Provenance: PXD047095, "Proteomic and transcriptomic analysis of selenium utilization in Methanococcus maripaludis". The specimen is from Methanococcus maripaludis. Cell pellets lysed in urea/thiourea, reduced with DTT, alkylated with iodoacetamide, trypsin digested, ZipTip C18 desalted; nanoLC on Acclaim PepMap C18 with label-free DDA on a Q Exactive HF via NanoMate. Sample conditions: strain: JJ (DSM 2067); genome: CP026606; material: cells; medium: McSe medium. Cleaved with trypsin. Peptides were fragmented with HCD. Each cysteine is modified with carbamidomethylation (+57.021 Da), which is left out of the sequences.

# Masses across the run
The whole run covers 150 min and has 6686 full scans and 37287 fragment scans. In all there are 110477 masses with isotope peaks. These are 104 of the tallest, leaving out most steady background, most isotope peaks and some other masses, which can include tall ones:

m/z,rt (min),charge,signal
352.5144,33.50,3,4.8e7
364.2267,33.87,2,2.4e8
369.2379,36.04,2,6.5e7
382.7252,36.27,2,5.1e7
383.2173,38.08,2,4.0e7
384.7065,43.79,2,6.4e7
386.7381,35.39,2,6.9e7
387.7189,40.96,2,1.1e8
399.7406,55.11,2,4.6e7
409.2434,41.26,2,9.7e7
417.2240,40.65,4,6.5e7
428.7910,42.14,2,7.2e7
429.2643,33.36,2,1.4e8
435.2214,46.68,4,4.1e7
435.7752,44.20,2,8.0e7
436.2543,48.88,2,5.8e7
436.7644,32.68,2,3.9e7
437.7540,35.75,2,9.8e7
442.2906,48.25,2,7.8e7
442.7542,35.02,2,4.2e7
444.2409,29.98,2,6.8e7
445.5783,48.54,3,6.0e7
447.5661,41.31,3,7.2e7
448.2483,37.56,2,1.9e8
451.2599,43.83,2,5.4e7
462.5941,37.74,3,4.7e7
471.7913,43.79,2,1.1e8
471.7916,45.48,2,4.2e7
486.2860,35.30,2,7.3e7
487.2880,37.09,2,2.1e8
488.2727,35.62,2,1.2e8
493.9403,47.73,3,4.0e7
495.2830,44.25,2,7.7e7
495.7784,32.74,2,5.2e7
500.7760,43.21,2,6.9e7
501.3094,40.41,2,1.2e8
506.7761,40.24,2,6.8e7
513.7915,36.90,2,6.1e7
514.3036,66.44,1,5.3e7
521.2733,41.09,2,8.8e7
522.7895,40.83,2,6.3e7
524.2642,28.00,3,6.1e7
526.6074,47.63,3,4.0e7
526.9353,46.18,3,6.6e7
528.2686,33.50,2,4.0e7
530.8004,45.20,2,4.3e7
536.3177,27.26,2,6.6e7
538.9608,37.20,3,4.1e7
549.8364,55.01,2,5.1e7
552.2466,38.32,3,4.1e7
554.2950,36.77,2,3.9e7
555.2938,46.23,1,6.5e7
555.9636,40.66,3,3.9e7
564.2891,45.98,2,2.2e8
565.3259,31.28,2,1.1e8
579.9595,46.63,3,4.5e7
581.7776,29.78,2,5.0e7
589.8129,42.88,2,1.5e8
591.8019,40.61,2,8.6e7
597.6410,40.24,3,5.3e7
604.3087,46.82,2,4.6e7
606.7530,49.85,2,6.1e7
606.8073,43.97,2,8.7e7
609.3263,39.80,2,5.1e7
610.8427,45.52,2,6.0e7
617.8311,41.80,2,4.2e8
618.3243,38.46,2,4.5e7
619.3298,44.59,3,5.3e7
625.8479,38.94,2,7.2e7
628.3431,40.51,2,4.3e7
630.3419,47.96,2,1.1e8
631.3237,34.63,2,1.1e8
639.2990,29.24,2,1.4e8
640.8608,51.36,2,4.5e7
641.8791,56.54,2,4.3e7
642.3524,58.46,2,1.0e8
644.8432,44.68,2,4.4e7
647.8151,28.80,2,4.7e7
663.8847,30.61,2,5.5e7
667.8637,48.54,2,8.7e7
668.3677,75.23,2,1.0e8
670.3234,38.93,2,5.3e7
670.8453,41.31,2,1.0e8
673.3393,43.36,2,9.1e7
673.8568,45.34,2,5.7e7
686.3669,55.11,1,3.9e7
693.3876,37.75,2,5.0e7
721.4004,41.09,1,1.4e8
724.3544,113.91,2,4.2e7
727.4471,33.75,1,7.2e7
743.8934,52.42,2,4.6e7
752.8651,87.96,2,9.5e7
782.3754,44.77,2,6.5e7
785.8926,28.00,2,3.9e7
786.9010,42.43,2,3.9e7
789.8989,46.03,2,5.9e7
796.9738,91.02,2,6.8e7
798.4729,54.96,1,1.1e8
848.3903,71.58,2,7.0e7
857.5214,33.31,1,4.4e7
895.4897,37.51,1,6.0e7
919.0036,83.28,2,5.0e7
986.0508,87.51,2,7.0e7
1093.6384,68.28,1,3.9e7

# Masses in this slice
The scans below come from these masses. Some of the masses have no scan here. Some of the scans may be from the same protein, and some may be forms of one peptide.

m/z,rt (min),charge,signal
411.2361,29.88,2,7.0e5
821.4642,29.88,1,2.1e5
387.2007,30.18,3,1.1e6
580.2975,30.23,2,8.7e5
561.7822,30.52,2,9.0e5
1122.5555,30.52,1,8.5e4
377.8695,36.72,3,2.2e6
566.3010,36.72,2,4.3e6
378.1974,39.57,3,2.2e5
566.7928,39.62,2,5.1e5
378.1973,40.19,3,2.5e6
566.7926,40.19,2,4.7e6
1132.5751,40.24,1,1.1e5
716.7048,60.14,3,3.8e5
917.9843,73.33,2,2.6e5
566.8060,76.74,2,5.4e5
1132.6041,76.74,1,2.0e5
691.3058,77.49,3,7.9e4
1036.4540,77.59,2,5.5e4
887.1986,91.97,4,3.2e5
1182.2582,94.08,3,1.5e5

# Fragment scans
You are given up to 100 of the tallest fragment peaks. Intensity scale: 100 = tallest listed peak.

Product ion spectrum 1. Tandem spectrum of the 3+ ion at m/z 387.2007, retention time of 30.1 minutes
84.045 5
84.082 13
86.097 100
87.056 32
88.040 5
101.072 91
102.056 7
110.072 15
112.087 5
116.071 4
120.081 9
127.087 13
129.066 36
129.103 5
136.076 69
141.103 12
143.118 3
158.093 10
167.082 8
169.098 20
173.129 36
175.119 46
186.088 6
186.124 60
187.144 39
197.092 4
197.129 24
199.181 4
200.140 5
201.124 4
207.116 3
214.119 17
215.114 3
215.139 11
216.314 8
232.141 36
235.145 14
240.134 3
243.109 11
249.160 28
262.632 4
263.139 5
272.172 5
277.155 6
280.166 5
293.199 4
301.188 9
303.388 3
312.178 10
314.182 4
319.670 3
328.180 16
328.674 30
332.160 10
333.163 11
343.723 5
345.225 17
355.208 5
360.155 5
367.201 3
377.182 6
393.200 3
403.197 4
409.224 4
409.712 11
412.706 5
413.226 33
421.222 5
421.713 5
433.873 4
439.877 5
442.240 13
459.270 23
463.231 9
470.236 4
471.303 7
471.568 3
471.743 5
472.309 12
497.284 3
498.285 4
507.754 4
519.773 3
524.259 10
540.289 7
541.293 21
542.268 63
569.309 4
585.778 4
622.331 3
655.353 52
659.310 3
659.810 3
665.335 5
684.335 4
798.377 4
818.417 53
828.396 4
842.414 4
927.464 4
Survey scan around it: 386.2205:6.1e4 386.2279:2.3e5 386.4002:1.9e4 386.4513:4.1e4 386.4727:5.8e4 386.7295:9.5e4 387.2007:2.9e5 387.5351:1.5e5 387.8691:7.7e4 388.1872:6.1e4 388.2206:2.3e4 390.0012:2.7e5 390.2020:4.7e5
Matches:
  GANVYIETHR (secure)
Protein: B12-binding domain/radical SAM domain protein (HNP85_001062, A0A8T4CKY1)
Explained peaks:
| m/z | ion |
|---|---|
| 84.045 | immonium E-H2O |
| 86.097 | immonium L/I |
| 87.056 | immonium N |
| 101.072 | a2 |
| 102.056 | immonium E |
| 110.072 | immonium H |
| 112.087 | immonium R-NH3 |
| 129.066 | b2 |
| 136.076 | immonium Y |
| 158.093 | y1-NH3 |
| 175.119 | y1 |
| 186.088 | int. AN |
| 186.124 | int. NV-CO |
| 207.116 | y3++ |
| 214.119 | int. NV |
| 215.114 | a3 |
| 235.145 | int. VY-CO |
| 243.109 | b3 |
| 249.160 | int. YI-CO |
| 262.632 | y4-H2O++ |
| 263.139 | int. VY |
| 277.155 | int. YI |
| 312.178 | y2 |
| 319.670 | y5-NH3++ |
| 328.180 | y5++ |
| 377.182 | int. NVY |
| 409.712 | y6++ |
| 413.226 | y3 |
| 507.754 | y8-NH3++ |
| 524.259 | y4-H2O |
| 542.268 | y4 |
| 655.353 | y5 |
| 818.417 | y6 |

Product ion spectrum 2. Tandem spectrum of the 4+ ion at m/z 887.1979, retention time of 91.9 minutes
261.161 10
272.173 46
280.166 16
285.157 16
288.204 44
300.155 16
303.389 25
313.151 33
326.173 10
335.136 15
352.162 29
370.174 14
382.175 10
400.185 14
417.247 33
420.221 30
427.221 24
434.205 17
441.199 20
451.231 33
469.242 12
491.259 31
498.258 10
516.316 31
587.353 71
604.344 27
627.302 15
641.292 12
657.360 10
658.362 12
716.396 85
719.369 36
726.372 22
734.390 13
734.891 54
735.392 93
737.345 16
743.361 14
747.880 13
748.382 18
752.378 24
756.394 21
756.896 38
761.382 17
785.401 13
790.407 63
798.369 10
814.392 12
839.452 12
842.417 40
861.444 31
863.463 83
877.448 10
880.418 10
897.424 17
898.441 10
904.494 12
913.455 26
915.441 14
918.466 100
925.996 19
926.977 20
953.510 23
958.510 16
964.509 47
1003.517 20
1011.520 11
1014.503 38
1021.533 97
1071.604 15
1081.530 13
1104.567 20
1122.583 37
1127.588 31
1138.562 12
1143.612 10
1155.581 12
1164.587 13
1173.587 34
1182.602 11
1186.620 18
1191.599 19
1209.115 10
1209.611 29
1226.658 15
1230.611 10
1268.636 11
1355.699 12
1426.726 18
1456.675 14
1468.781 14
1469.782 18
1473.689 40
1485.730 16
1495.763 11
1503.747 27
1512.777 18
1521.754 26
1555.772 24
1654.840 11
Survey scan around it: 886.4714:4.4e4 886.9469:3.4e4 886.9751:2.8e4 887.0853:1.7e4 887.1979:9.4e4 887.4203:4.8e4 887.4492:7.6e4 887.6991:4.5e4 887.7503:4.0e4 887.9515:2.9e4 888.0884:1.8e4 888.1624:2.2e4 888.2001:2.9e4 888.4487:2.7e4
Matches:
  GNPTVEAEVLTAGGGYGHTIVPSGASTGTFEAVELR with an M+1 precursor (probable)
Protein: Enolase (eno, Q6M075)
Explained peaks:
| m/z | ion |
|---|---|
| 288.204 | y2 |
| 300.155 | int. VEA |
| 313.151 | int. NPT |
| 335.136 | int. GGGY |
| 352.162 | b4-H2O |
| 370.174 | b4 |
| 400.185 | int. PSGAS |
| 417.247 | y3 |
| 427.221 | int. PTVE |
| 451.231 | b5-H2O |
| 469.242 | b5 |
| 498.258 | int. PTVEA |
| 516.316 | y4 |
| 587.353 | y5 |
| 627.302 | int. PTVEAE |
| 716.396 | y6 |
| 752.378 | y15-H2O++ |
| 761.382 | y15++ |
| 798.369 | b8 |
| 863.463 | y7 |
| 897.424 | b9 |
| 964.509 | y8 |
| 1003.517 | y9-H2O |
| 1021.533 | y9 |
| 1122.583 | y10 |
| 1164.587 | b12-H2O |
| 1173.587 | y24-NH3++ |
| 1182.602 | b12 |
| 1191.599 | y11-H2O |
| 1209.611 | y11 |
| 1503.747 | y15-H2O |
| 1521.754 | y15 |
| 1555.772 | b33-H2O++ |

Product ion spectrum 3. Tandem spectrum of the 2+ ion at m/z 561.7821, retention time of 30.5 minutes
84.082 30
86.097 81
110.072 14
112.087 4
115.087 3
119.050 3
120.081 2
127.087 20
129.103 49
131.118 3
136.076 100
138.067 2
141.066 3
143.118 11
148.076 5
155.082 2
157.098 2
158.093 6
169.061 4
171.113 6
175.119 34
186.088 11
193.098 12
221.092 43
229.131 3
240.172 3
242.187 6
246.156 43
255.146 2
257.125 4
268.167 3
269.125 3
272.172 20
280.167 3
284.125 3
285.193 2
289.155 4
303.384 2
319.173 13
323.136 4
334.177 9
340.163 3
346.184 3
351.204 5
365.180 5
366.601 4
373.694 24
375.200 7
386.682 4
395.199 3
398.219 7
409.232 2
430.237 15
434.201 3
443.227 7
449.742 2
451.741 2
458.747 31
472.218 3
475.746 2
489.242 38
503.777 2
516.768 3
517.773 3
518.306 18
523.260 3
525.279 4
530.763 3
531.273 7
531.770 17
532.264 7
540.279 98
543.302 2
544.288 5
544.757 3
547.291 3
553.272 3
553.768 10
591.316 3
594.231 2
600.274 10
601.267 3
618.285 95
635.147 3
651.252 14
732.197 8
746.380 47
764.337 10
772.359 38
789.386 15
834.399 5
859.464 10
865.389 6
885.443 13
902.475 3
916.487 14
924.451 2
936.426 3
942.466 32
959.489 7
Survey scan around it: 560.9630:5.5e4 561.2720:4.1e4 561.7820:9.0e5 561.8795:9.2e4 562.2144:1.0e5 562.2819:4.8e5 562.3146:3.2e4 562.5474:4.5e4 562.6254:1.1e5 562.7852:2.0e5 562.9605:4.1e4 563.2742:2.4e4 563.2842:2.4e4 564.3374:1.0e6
Matches:
  YGLK(carb)ENEAR (probable)
Protein: B12-binding domain/radical SAM domain protein (HNP85_001062, A0A8T4CKY1)
Explained peaks:
| m/z | ion |
|---|---|
| 86.097 | immonium L/I |
| 112.087 | immonium R-NH3 |
| 136.076 | immonium Y |
| 143.118 | int. GL-CO |
| 158.093 | y1-NH3 |
| 171.113 | int. GL |
| 175.119 | y1 |
| 193.098 | a2 |
| 221.092 | b2 |
| 229.131 | y2-NH3 |
| 246.156 | y2 |
| 285.193 | int. LK(carb) |
| 334.177 | b3 |
| 375.200 | y3 |
| 386.682 | y6-NH3++ |
| 395.199 | y6++ |
| 443.227 | y7-NH3++ |
| 451.741 | y7++ |
| 472.218 | y4-NH3 |
| 489.242 | y4 |
| 553.272 | prec-NH3++ |
| 600.274 | y5-H2O |
| 618.285 | y5 |
| 772.359 | y6-NH3 |
| 789.386 | y6 |
| 885.443 | y7-NH3 |
| 902.475 | y7 |
| 942.466 | y8-NH3 |
| 959.489 | y8 |

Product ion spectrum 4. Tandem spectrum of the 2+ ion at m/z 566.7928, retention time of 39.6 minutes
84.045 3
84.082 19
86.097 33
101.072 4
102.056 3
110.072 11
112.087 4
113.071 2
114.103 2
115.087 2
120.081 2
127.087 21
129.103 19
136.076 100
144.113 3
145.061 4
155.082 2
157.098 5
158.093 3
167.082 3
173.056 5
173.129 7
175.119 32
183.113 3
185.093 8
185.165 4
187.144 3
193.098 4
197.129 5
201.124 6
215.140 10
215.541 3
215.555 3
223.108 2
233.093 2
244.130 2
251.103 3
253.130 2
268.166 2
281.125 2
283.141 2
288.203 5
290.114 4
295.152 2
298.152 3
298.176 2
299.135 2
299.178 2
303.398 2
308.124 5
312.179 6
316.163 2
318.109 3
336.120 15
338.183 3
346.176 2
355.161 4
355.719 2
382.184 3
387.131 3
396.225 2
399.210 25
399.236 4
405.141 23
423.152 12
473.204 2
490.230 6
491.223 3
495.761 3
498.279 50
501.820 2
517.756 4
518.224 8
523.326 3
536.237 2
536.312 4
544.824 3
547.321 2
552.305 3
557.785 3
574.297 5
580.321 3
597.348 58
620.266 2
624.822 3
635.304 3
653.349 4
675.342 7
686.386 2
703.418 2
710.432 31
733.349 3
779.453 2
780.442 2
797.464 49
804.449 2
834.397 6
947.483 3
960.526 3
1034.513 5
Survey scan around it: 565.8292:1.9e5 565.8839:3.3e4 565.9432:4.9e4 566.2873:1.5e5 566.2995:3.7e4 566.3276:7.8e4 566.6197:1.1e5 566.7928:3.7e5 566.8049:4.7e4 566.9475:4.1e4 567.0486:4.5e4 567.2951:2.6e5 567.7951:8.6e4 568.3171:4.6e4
Matches:
  N(deam)GYSLVVSHR (secure)
Protein: Enolase (eno, Q6M075)
Explained peaks:
| m/z | ion |
|---|---|
| 86.097 | immonium L/I |
| 110.072 | immonium H |
| 112.087 | immonium R-NH3 |
| 136.076 | immonium Y |
| 145.061 | a2 |
| 158.093 | y1-NH3 |
| 173.056 | b2 |
| 173.129 | int. SL-CO |
| 175.119 | y1 |
| 183.113 | int. SL-H2O |
| 201.124 | int. SL |
| 223.108 | int. YS-CO |
| 233.093 | int. YS-H2O |
| 251.103 | int. YS |
| 295.152 | y2-NH3 |
| 299.178 | y5++ |
| 308.124 | a3 |
| 312.179 | y2 |
| 318.109 | b3-H2O |
| 336.120 | b3 |
| 355.719 | y6++ |
| 382.184 | y3-NH3 |
| 399.210 | y3 |
| 399.236 | y7++ |
| 405.141 | b4-H2O |
| 423.152 | b4 |
| 498.279 | y4 |
| 518.224 | b5-H2O |
| 536.237 | b5 |
| 557.785 | prec-H2O++ |
| 580.321 | y5-NH3 |
| 597.348 | y5 |
| 635.304 | b6 |
| 710.432 | y6 |
| 779.453 | y7-H2O |
| 780.442 | y7-NH3 |
| 797.464 | y7 |
| 960.526 | y8 |

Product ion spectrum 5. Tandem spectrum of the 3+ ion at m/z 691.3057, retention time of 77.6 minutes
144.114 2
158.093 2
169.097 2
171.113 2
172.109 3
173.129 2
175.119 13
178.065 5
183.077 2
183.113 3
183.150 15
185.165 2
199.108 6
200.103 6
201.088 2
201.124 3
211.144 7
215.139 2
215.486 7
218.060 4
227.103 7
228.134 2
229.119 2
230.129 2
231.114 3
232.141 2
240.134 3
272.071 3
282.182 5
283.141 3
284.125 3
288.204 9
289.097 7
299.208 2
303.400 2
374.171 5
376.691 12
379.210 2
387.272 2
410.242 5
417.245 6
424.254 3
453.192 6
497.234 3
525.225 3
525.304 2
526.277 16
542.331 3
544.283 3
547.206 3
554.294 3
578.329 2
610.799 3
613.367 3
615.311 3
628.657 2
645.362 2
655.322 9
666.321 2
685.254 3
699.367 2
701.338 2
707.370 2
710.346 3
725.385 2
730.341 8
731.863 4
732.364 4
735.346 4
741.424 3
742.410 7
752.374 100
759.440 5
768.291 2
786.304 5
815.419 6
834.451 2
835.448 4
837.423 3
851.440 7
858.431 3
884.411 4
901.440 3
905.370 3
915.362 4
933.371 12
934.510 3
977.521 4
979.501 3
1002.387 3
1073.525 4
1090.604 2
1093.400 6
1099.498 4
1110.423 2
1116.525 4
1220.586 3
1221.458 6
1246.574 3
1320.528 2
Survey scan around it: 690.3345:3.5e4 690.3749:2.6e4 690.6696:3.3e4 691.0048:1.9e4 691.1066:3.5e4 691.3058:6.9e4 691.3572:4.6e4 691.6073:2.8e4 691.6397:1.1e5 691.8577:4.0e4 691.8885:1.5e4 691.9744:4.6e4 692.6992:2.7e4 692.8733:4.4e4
Matches:
  GCLGHCTFCQVPEFFGR (secure)
Protein: B12-binding domain/radical SAM domain protein (HNP85_001062, A0A8T4CKY1)
Explained peaks:
| m/z | ion |
|---|---|
| 158.093 | y1-NH3 |
| 171.113 | int. LG |
| 175.119 | y1 |
| 199.108 | int. PE-CO |
| 218.060 | b2 |
| 227.103 | int. PE |
| 228.134 | int. QV |
| 232.141 | y2 |
| 289.097 | int. CQ |
| 374.171 | int. PEF |
| 376.691 | y6++ |
| 379.210 | y3 |
| 525.225 | b5 |
| 526.277 | y4 |
| 547.206 | b9++ |
| 655.322 | y5 |
| 685.254 | b6 |
| 735.346 | y6-NH3 |
| 752.374 | y6 |
| 768.291 | b7-H2O |
| 786.304 | b7 |
| 851.440 | y7 |
| 915.362 | b8-H2O |
| 933.371 | b8 |
| 979.501 | y8 |
| 1093.400 | b9 |
| 1221.458 | b10 |
| 1320.528 | b11 |

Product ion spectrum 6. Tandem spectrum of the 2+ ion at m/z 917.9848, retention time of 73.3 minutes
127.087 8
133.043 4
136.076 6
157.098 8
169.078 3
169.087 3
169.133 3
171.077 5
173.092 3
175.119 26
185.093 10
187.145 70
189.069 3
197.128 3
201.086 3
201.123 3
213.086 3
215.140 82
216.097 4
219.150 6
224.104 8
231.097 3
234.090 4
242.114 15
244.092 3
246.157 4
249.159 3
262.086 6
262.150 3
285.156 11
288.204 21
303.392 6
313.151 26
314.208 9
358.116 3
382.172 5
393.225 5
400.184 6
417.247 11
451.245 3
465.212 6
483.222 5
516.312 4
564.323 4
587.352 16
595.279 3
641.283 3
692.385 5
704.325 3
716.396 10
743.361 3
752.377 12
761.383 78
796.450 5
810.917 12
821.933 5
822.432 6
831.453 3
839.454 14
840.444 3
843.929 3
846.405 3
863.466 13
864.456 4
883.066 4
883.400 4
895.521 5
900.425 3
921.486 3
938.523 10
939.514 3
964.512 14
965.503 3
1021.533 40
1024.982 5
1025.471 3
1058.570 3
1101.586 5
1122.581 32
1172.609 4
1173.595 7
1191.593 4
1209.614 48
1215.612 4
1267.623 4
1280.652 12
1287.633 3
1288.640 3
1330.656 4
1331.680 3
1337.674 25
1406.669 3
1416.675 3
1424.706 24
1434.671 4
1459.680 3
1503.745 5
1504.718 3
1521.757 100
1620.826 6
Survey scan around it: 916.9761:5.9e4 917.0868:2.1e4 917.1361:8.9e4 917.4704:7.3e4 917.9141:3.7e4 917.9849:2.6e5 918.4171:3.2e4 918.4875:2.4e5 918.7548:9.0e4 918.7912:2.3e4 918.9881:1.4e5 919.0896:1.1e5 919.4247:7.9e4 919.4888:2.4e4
Matches:
  TIVPSGASTGTFEAVELR (secure)
Protein: Enolase (eno, Q6M075)
Explained peaks:
| m/z | ion |
|---|---|
| 157.098 | int. PS-CO |
| 173.092 | int. EA-CO |
| 175.119 | y1 |
| 185.093 | int. PS |
| 187.145 | a2 |
| 197.128 | b2-H2O |
| 201.086 | int. EA |
| 215.140 | b2 |
| 216.097 | int. SGA |
| 224.104 | int. PSG-H2O |
| 242.114 | int. PSG |
| 288.204 | y2 |
| 313.151 | int. PSGA |
| 314.208 | b3 |
| 400.184 | int. PSGAS |
| 417.247 | y3 |
| 516.312 | y4 |
| 587.352 | y5 |
| 716.396 | y6 |
| 752.377 | y15-H2O++ |
| 761.383 | y15++ |
| 810.917 | y16++ |
| 863.466 | y7 |
| 964.512 | y8 |
| 1021.533 | y9 |
| 1122.581 | y10 |
| 1191.593 | y11-H2O |
| 1209.614 | y11 |
| 1280.652 | y12 |
| 1337.674 | y13 |
| 1424.706 | y14 |
| 1503.745 | y15-H2O |
| 1504.718 | y15-NH3 |
| 1521.757 | y15 |
| 1620.826 | y16 |

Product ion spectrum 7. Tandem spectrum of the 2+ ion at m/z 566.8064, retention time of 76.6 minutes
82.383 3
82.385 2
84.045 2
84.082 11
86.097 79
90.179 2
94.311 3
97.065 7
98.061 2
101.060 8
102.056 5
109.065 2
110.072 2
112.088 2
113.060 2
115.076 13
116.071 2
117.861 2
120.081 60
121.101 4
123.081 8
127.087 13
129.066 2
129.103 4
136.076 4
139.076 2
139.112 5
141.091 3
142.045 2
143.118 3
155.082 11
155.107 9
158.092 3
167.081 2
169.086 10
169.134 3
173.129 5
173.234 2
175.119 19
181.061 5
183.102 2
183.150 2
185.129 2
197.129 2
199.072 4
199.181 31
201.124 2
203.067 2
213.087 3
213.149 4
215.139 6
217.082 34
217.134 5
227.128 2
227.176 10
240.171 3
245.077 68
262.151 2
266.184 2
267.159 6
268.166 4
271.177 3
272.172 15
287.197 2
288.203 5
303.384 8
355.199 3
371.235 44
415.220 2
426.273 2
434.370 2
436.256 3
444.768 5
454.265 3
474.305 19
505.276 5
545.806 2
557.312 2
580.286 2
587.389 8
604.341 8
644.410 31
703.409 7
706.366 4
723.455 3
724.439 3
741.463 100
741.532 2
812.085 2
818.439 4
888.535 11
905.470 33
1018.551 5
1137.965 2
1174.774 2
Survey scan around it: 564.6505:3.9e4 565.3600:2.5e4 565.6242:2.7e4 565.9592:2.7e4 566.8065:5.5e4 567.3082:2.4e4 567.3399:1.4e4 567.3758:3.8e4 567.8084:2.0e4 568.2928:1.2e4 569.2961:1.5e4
Matches:
  DEFPGISVLR (secure)
Protein: 2,3-diphosphopglycerate-independent phosphoglycerate mutase (HNP87_001668, A0A7J9PU77)
Explained peaks:
| m/z | ion |
|---|---|
| 84.045 | immonium E-H2O |
| 86.097 | immonium L/I |
| 102.056 | immonium E |
| 112.088 | immonium R-NH3 |
| 120.081 | immonium F |
| 127.087 | int. PG-CO |
| 155.082 | int. PG |
| 158.092 | y1-NH3 |
| 173.129 | int. IS-CO |
| 175.119 | y1 |
| 201.124 | int. IS |
| 217.082 | a2 |
| 245.077 | b2 |
| 268.166 | int. PGI |
| 271.177 | y2-NH3 |
| 288.203 | y2 |
| 355.199 | int. PGIS |
| 371.235 | y7++ |
| 436.256 | y8-NH3++ |
| 444.768 | y8++ |
| 454.265 | int. PGISV |
| 474.305 | y4 |
| 587.389 | y5 |
| 644.410 | y6 |
| 723.455 | y7-H2O |
| 724.439 | y7-NH3 |
| 741.463 | y7 |
| 888.535 | y8 |

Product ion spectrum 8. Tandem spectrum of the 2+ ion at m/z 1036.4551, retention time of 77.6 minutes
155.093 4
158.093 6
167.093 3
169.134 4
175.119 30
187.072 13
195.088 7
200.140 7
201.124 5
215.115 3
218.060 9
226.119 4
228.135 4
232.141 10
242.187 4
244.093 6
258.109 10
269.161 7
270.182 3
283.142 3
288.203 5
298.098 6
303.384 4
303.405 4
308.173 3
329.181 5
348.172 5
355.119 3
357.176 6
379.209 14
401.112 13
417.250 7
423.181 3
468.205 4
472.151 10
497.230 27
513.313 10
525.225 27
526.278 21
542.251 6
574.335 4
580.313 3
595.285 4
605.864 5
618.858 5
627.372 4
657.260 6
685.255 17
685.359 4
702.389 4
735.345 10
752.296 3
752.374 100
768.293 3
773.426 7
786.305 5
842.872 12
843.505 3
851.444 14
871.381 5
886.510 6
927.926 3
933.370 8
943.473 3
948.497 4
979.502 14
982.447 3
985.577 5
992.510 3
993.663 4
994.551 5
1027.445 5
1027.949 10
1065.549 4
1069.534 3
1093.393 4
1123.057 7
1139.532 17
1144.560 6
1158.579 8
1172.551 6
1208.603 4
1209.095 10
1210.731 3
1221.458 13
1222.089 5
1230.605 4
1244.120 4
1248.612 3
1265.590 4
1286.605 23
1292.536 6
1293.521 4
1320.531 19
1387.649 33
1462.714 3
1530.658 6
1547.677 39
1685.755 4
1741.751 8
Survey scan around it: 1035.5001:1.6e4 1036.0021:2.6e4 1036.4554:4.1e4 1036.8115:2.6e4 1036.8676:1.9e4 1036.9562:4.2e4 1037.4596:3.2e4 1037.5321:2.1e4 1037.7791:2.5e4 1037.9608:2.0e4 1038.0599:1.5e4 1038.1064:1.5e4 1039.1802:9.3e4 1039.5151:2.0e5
Same neutral mass as scan 5, at another charge and at about the same time. Recurring here: that scan's b11, y1, y2, y3, y4, y6, y7 and y8.
Matches:
  GCLGHCTFCQVPEFFGR (secure)
Protein: B12-binding domain/radical SAM domain protein (HNP85_001062, A0A8T4CKY1)
Explained peaks:
| m/z | ion |
|---|---|
| 158.093 | y1-NH3 |
| 167.093 | int. GH-CO |
| 175.119 | y1 |
| 195.088 | int. GH |
| 200.140 | int. QV-CO |
| 215.115 | y2-NH3 |
| 218.060 | b2 |
| 228.135 | int. QV |
| 232.141 | y2 |
| 298.098 | int. HC |
| 308.173 | int. LGH |
| 355.119 | int. GHC |
| 379.209 | y3 |
| 468.205 | int. CLGH |
| 497.230 | a5 |
| 525.225 | b5 |
| 526.278 | y4 |
| 657.260 | a6 |
| 685.255 | b6 |
| 735.345 | y6-NH3 |
| 752.374 | y6 |
| 768.293 | b7-H2O |
| 786.305 | b7 |
| 842.872 | y13++ |
| 851.444 | y7 |
| 871.381 | y14++ |
| 927.926 | y15++ |
| 933.370 | b8 |
| 979.502 | y8 |
| 1027.445 | prec-H2O++ |
| 1027.949 | prec-H2O++ isotope |
| 1093.393 | b9 |
| 1139.532 | y9 |
| 1221.458 | b10 |
| 1286.605 | y10 |
| 1292.536 | a11 |
| 1320.531 | b11 |
| 1387.649 | y11 |
| 1530.658 | y12-NH3 |
| 1547.677 | y12 |
| 1741.751 | y14 |

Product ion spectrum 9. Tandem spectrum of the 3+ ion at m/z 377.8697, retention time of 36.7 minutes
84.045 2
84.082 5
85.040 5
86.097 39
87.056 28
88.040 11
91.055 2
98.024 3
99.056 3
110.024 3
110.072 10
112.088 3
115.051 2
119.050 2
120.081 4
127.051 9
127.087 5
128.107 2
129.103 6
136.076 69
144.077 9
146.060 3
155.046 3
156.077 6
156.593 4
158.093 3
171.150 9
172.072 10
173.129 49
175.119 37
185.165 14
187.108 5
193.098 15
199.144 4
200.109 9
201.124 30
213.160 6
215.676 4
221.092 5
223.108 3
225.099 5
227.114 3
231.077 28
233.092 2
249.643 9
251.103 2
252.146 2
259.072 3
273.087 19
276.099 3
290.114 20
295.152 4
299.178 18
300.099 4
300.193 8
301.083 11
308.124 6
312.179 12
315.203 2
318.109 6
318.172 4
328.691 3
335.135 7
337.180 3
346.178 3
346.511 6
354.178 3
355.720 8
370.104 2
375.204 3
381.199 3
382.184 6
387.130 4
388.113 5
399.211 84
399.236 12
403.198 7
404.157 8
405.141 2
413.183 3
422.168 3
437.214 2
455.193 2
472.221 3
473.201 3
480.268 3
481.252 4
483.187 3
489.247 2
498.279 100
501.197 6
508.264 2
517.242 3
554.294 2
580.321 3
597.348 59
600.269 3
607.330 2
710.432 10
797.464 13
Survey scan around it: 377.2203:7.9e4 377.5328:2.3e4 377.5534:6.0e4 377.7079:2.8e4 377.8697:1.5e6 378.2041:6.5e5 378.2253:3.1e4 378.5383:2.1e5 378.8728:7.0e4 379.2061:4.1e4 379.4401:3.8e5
Compared with scan 4, this peptide measures about 0.98 Da lighter. Shared peaks include that scan's y3, y4, y5, y5++, y6, y6++, y7 and y7++. Moved by the same mass: scan 4's b2 to 172.072, b3 to 335.135, b4 to 422.168.
Matches:
  NGYSLVVSHR (secure)
Protein: Enolase (eno, Q6M075)
Explained peaks:
| m/z | ion |
|---|---|
| 86.097 | immonium L/I |
| 87.056 | a1 |
| 110.072 | immonium H |
| 112.088 | immonium R-NH3 |
| 136.076 | immonium Y |
| 144.077 | a2 |
| 155.046 | b2-NH3 |
| 156.593 | y2++ |
| 158.093 | y1-NH3 |
| 171.150 | int. VV-CO |
| 172.072 | b2 |
| 173.129 | int. SL-CO |
| 175.119 | y1 |
| 185.165 | int. LV-CO |
| 187.108 | int. VS |
| 193.098 | int. GY-CO |
| 199.144 | int. VV |
| 200.109 | y3++ |
| 201.124 | int. SL |
| 213.160 | int. LV |
| 221.092 | int. GY |
| 223.108 | int. YS-CO |
| 225.099 | int. SH |
| 233.092 | int. YS-H2O |
| 249.643 | y4++ |
| 251.103 | int. YS |
| 290.114 | int. GYS-H2O |
| 295.152 | y2-NH3 |
| 299.178 | y5++ |
| 300.193 | int. SLV |
| 308.124 | int. GYS |
| 312.179 | y2 |
| 318.109 | b3-NH3 |
| 335.135 | b3 |
| 355.720 | y6++ |
| 381.199 | y3-H2O |
| 382.184 | y3-NH3 |
| 399.211 | y3 |
| 399.236 | y7++ |
| 404.157 | b4-H2O |
| 405.141 | b4-NH3 |
| 422.168 | b4 |
| 480.268 | y4-H2O |
| 481.252 | y4-NH3 |
| 498.279 | y4 |
| 517.242 | b5-H2O |
| 580.321 | y5-NH3 |
| 597.348 | y5 |
| 710.432 | y6 |
| 797.464 | y7 |

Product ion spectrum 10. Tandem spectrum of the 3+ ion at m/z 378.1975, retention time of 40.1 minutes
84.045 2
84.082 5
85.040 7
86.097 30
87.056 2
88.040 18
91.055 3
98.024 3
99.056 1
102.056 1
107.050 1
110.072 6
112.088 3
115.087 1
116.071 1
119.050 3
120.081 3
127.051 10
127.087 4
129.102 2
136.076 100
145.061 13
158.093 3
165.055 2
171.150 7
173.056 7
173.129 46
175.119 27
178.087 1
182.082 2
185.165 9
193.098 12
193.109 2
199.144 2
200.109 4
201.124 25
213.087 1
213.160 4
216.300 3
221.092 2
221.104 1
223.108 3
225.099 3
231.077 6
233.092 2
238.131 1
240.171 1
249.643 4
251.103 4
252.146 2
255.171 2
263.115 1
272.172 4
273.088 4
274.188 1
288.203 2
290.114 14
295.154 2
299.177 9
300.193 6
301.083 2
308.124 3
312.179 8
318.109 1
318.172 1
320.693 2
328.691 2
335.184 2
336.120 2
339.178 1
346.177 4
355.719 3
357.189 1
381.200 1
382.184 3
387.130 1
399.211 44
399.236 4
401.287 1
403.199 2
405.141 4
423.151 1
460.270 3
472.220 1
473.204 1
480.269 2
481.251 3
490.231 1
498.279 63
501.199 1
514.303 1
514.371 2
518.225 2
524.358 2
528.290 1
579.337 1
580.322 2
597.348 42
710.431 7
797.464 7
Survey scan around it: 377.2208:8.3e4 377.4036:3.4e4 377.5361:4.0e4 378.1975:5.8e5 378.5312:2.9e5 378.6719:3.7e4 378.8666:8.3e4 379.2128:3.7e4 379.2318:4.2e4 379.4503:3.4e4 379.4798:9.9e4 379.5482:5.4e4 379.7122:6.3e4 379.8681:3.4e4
Same neutral mass as scan 4, at another charge. The peaks in common include scan 4's y3, y4, y5, y5++, y6, y6++, y7 and y7++.
Matches:
  N(deam)GYSLVVSHR (secure)
Protein: Enolase (eno, Q6M075)
Explained peaks:
| m/z | ion |
|---|---|
| 86.097 | immonium L/I |
| 88.040 | a1 |
| 110.072 | immonium H |
| 112.088 | immonium R-NH3 |
| 136.076 | immonium Y |
| 145.061 | a2 |
| 158.093 | y1-NH3 |
| 171.150 | int. VV-CO |
| 173.056 | b2 |
| 173.129 | int. SL-CO |
| 175.119 | y1 |
| 185.165 | int. LV-CO |
| 193.098 | int. GY-CO |
| 199.144 | int. VV |
| 200.109 | y3++ |
| 201.124 | int. SL |
| 213.160 | int. LV |
| 221.092 | int. GY |
| 223.108 | int. YS-CO |
| 225.099 | int. SH |
| 233.092 | int. YS-H2O |
| 249.643 | y4++ |
| 251.103 | int. YS |
| 295.154 | y2-NH3 |
| 299.177 | y5++ |
| 300.193 | int. SLV |
| 308.124 | a3 |
| 312.179 | y2 |
| 318.109 | b3-H2O |
| 336.120 | b3 |
| 355.719 | y6++ |
| 381.200 | y3-H2O |
| 382.184 | y3-NH3 |
| 399.211 | y3 |
| 399.236 | y7++ |
| 405.141 | b4-H2O |
| 423.151 | b4 |
| 480.269 | y4-H2O |
| 481.251 | y4-NH3 |
| 498.279 | y4 |
| 518.225 | b5-H2O |
| 579.337 | y5-H2O |
| 580.322 | y5-NH3 |
| 597.348 | y5 |
| 710.431 | y6 |
| 797.464 | y7 |

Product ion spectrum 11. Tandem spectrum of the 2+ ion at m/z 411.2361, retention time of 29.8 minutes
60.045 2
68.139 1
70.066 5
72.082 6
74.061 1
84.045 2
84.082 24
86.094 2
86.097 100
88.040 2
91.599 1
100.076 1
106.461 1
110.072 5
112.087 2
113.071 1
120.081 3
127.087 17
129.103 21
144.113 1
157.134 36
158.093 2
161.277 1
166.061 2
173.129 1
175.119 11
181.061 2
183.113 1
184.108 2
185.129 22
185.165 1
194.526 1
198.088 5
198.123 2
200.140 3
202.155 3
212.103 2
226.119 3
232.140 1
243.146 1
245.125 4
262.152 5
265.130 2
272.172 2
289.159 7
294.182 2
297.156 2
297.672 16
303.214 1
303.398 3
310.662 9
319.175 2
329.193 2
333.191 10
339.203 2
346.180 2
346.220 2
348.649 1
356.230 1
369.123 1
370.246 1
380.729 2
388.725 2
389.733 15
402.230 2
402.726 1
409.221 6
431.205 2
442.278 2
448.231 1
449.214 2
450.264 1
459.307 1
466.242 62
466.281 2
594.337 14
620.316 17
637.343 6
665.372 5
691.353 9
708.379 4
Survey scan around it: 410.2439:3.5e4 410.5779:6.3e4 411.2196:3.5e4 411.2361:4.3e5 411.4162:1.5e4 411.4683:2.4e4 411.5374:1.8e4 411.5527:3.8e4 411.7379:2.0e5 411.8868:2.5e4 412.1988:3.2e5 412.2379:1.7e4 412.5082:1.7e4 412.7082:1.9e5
Matches:
  LAK(carb)GFSR (probable)
Protein: 2,3-diphosphopglycerate-independent phosphoglycerate mutase (HNP87_001668, A0A7J9PU77)
Explained peaks:
| m/z | ion |
|---|---|
| 60.045 | immonium S |
| 86.097 | immonium L/I |
| 112.087 | immonium R-NH3 |
| 120.081 | immonium F |
| 157.134 | a2 |
| 158.093 | y1-NH3 |
| 175.119 | y1 |
| 185.129 | b2 |
| 198.123 | b4-H2O++ |
| 243.146 | int. AK(carb) |
| 245.125 | y2-NH3 |
| 262.152 | y2 |
| 310.662 | y5-NH3++ |
| 319.175 | y5++ |
| 339.203 | b3-NH3 |
| 346.180 | y6-NH3++ |
| 356.230 | b3 |
| 402.230 | prec-H2O++ |
| 402.726 | prec-NH3++ |
| 409.221 | y3 |
| 448.231 | y4-H2O |
| 449.214 | y4-NH3 |
| 466.242 | y4 |
| 620.316 | y5-NH3 |
| 637.343 | y5 |
| 691.353 | y6-NH3 |
| 708.379 | y6 |

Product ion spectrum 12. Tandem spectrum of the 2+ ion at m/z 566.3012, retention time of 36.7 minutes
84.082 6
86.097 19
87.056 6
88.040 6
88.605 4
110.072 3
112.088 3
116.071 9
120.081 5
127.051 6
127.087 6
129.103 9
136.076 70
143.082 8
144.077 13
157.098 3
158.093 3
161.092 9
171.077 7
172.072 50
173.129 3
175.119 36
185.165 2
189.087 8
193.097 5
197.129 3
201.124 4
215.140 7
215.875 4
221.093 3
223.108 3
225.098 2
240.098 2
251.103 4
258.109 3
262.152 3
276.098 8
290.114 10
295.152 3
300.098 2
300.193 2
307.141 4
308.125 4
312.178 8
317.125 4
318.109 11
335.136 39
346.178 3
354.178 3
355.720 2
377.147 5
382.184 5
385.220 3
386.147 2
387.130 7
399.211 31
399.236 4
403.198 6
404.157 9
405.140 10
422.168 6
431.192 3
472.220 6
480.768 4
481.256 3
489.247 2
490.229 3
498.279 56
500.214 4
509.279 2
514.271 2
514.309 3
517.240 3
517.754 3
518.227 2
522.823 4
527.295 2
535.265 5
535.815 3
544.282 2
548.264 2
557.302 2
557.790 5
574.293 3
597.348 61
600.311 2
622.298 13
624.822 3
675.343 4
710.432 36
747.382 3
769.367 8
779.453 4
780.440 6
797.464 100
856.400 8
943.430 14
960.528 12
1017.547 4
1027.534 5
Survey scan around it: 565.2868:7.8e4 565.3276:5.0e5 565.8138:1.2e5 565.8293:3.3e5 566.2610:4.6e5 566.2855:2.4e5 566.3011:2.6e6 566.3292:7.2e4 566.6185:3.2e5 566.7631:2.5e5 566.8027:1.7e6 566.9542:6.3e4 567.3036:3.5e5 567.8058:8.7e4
Same neutral mass as scan 9, at another charge and at about the same time. Shared peaks include that scan's y2, y3, y4, y5, y6, y6++, y7 and y7++.
Matches:
  NGYSLVVSHR (secure)
Protein: Enolase (eno, Q6M075)
Explained peaks:
| m/z | ion |
|---|---|
| 86.097 | immonium L/I |
| 87.056 | a1 |
| 110.072 | immonium H |
| 112.088 | immonium R-NH3 |
| 136.076 | immonium Y |
| 144.077 | a2 |
| 158.093 | y1-NH3 |
| 172.072 | b2 |
| 173.129 | int. SL-CO |
| 175.119 | y1 |
| 193.097 | int. GY-CO |
| 201.124 | int. SL |
| 221.093 | int. GY |
| 223.108 | int. YS-CO |
| 225.098 | int. SH |
| 251.103 | int. YS |
| 290.114 | int. GYS-H2O |
| 295.152 | y2-NH3 |
| 300.193 | int. SLV |
| 307.141 | a3 |
| 308.125 | int. GYS |
| 312.178 | y2 |
| 317.125 | b3-H2O |
| 318.109 | b3-NH3 |
| 335.136 | b3 |
| 355.720 | y6++ |
| 382.184 | y3-NH3 |
| 399.211 | y3 |
| 399.236 | y7++ |
| 404.157 | b4-H2O |
| 405.140 | b4-NH3 |
| 422.168 | b4 |
| 480.768 | y8++ |
| 481.256 | y4-NH3 |
| 498.279 | y4 |
| 509.279 | y9++ |
| 517.240 | b5-H2O |
| 518.227 | b5-NH3 |
| 557.790 | prec-NH3++ |
| 597.348 | y5 |
| 710.432 | y6 |
| 779.453 | y7-H2O |
| 780.440 | y7-NH3 |
| 797.464 | y7 |
| 960.528 | y8 |
| 1017.547 | y9 |

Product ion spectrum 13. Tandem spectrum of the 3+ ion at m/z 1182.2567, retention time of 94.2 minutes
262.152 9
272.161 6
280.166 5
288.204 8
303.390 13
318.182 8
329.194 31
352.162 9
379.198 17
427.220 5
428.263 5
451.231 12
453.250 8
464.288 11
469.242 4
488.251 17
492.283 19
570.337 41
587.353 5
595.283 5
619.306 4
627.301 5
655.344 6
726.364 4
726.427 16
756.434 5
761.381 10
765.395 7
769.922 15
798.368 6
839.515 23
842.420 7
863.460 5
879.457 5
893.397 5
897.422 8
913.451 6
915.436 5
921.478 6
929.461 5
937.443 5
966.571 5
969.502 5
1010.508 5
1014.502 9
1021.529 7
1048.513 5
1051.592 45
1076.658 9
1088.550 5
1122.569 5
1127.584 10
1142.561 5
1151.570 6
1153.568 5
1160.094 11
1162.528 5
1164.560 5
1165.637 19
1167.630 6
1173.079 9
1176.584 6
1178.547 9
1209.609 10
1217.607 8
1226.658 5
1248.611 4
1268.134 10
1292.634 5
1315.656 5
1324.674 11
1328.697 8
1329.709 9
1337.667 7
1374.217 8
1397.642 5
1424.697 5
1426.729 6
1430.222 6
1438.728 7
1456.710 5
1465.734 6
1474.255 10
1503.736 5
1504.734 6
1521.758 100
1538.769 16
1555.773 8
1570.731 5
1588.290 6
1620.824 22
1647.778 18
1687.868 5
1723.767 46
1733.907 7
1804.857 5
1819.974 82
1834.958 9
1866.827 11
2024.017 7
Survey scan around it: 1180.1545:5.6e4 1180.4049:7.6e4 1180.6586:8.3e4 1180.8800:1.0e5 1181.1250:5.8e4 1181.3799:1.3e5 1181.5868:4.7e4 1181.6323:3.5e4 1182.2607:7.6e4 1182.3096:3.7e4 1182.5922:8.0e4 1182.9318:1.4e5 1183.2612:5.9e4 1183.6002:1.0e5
Against scan 6, the neutral mass is about 1709.79 Da heavier. Shared peaks include that scan's y9, y10, y11, y13, y14, y15, y15++ and y16. Shifted by that mass: that scan's b3 to 2024.017 (b21 here).
Matches:
  GNPTVEAEVLTAGGGYGHTIVPSGASTGTFEAVELR (secure)
Protein: Enolase (eno, Q6M075)
Explained peaks:
| m/z | ion |
|---|---|
| 288.204 | y2 |
| 352.162 | b4-H2O |
| 427.220 | int. PTVE |
| 451.231 | b5-H2O |
| 469.242 | b5 |
| 587.353 | y5 |
| 627.301 | int. PTVEAE |
| 761.381 | y15++ |
| 798.368 | b8 |
| 863.460 | y7 |
| 897.422 | b9 |
| 1010.508 | b10 |
| 1021.529 | y9 |
| 1122.569 | y10 |
| 1153.568 | y23++ |
| 1173.079 | y24-H2O++ |
| 1176.584 | prec-NH3+++ |
| 1209.609 | y11 |
| 1217.607 | y25++ |
| 1268.134 | y26++ |
| 1315.656 | y27-H2O++ |
| 1324.674 | y27++ |
| 1337.667 | y13 |
| 1374.217 | y28++ |
| 1424.697 | y14 |
| 1430.222 | y29-NH3++ |
| 1438.728 | y29++ |
| 1465.734 | y30-NH3++ |
| 1474.255 | y30++ |
| 1503.736 | y15-H2O |
| 1504.734 | y15-NH3 |
| 1521.758 | y15 |
| 1538.769 | y31++ |
| 1555.773 | b33-H2O++ |
| 1588.290 | y32++ |
| 1620.824 | y16 |
| 1733.907 | y17 |
| 1834.958 | y18 |
| 2024.017 | b21 |

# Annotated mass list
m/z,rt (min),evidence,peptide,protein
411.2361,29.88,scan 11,LAK(carb)GFSR,"2,3-diphosphopglycerate-independent phosphoglycerate mutase (A0A7J9PU77)"
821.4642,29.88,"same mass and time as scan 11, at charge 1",LAK(carb)GFSR,"2,3-diphosphopglycerate-independent phosphoglycerate mutase (A0A7J9PU77)"
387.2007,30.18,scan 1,GANVYIETHR,B12-binding domain/radical SAM domain protein (A0A8T4CKY1)
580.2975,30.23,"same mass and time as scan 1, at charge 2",GANVYIETHR,B12-binding domain/radical SAM domain protein (A0A8T4CKY1)
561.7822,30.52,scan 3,YGLK(carb)ENEAR,B12-binding domain/radical SAM domain protein (A0A8T4CKY1)
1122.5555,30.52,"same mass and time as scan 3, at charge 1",YGLK(carb)ENEAR,B12-binding domain/radical SAM domain protein (A0A8T4CKY1)
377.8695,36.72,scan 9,NGYSLVVSHR,eno
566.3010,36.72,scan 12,NGYSLVVSHR,eno
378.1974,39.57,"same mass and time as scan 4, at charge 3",N(deam)GYSLVVSHR,eno
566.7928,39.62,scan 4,N(deam)GYSLVVSHR,eno
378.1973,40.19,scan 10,N(deam)GYSLVVSHR,eno
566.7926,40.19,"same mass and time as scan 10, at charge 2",N(deam)GYSLVVSHR,eno
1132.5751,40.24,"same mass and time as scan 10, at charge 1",N(deam)GYSLVVSHR,eno
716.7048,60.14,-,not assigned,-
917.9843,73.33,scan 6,TIVPSGASTGTFEAVELR,eno
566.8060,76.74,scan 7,DEFPGISVLR,"2,3-diphosphopglycerate-independent phosphoglycerate mutase (A0A7J9PU77)"
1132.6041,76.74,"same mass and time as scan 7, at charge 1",DEFPGISVLR,"2,3-diphosphopglycerate-independent phosphoglycerate mutase (A0A7J9PU77)"
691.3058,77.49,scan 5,GCLGHCTFCQVPEFFGR,B12-binding domain/radical SAM domain protein (A0A8T4CKY1)
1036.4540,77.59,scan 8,GCLGHCTFCQVPEFFGR,B12-binding domain/radical SAM domain protein (A0A8T4CKY1)
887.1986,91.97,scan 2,GNPTVEAEVLTAGGGYGHTIVPSGASTGTFEAVELR with an M+1 precursor,eno
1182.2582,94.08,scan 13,GNPTVEAEVLTAGGGYGHTIVPSGASTGTFEAVELR,eno

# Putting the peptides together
- Scans 1, 3, 5 and 8: 3 peptides of B12-binding domain/radical SAM domain protein (HNP85_001062, A0A8T4CKY1). These scans cover residues 156-182 and 377-385 of its 437 residues.
- Scans 2, 4, 6, 9, 10, 12 and 13: 3 peptides of Enolase (eno, Q6M075). These scans cover residues 20-55 and 358-367 of its 426 residues.
- Scans 7 and 11: 2 peptides of 2,3-diphosphopglycerate-independent phosphoglycerate mutase (HNP87_001668, A0A7J9PU77). These scans cover residues 69-78 and 262-268 of its 428 residues.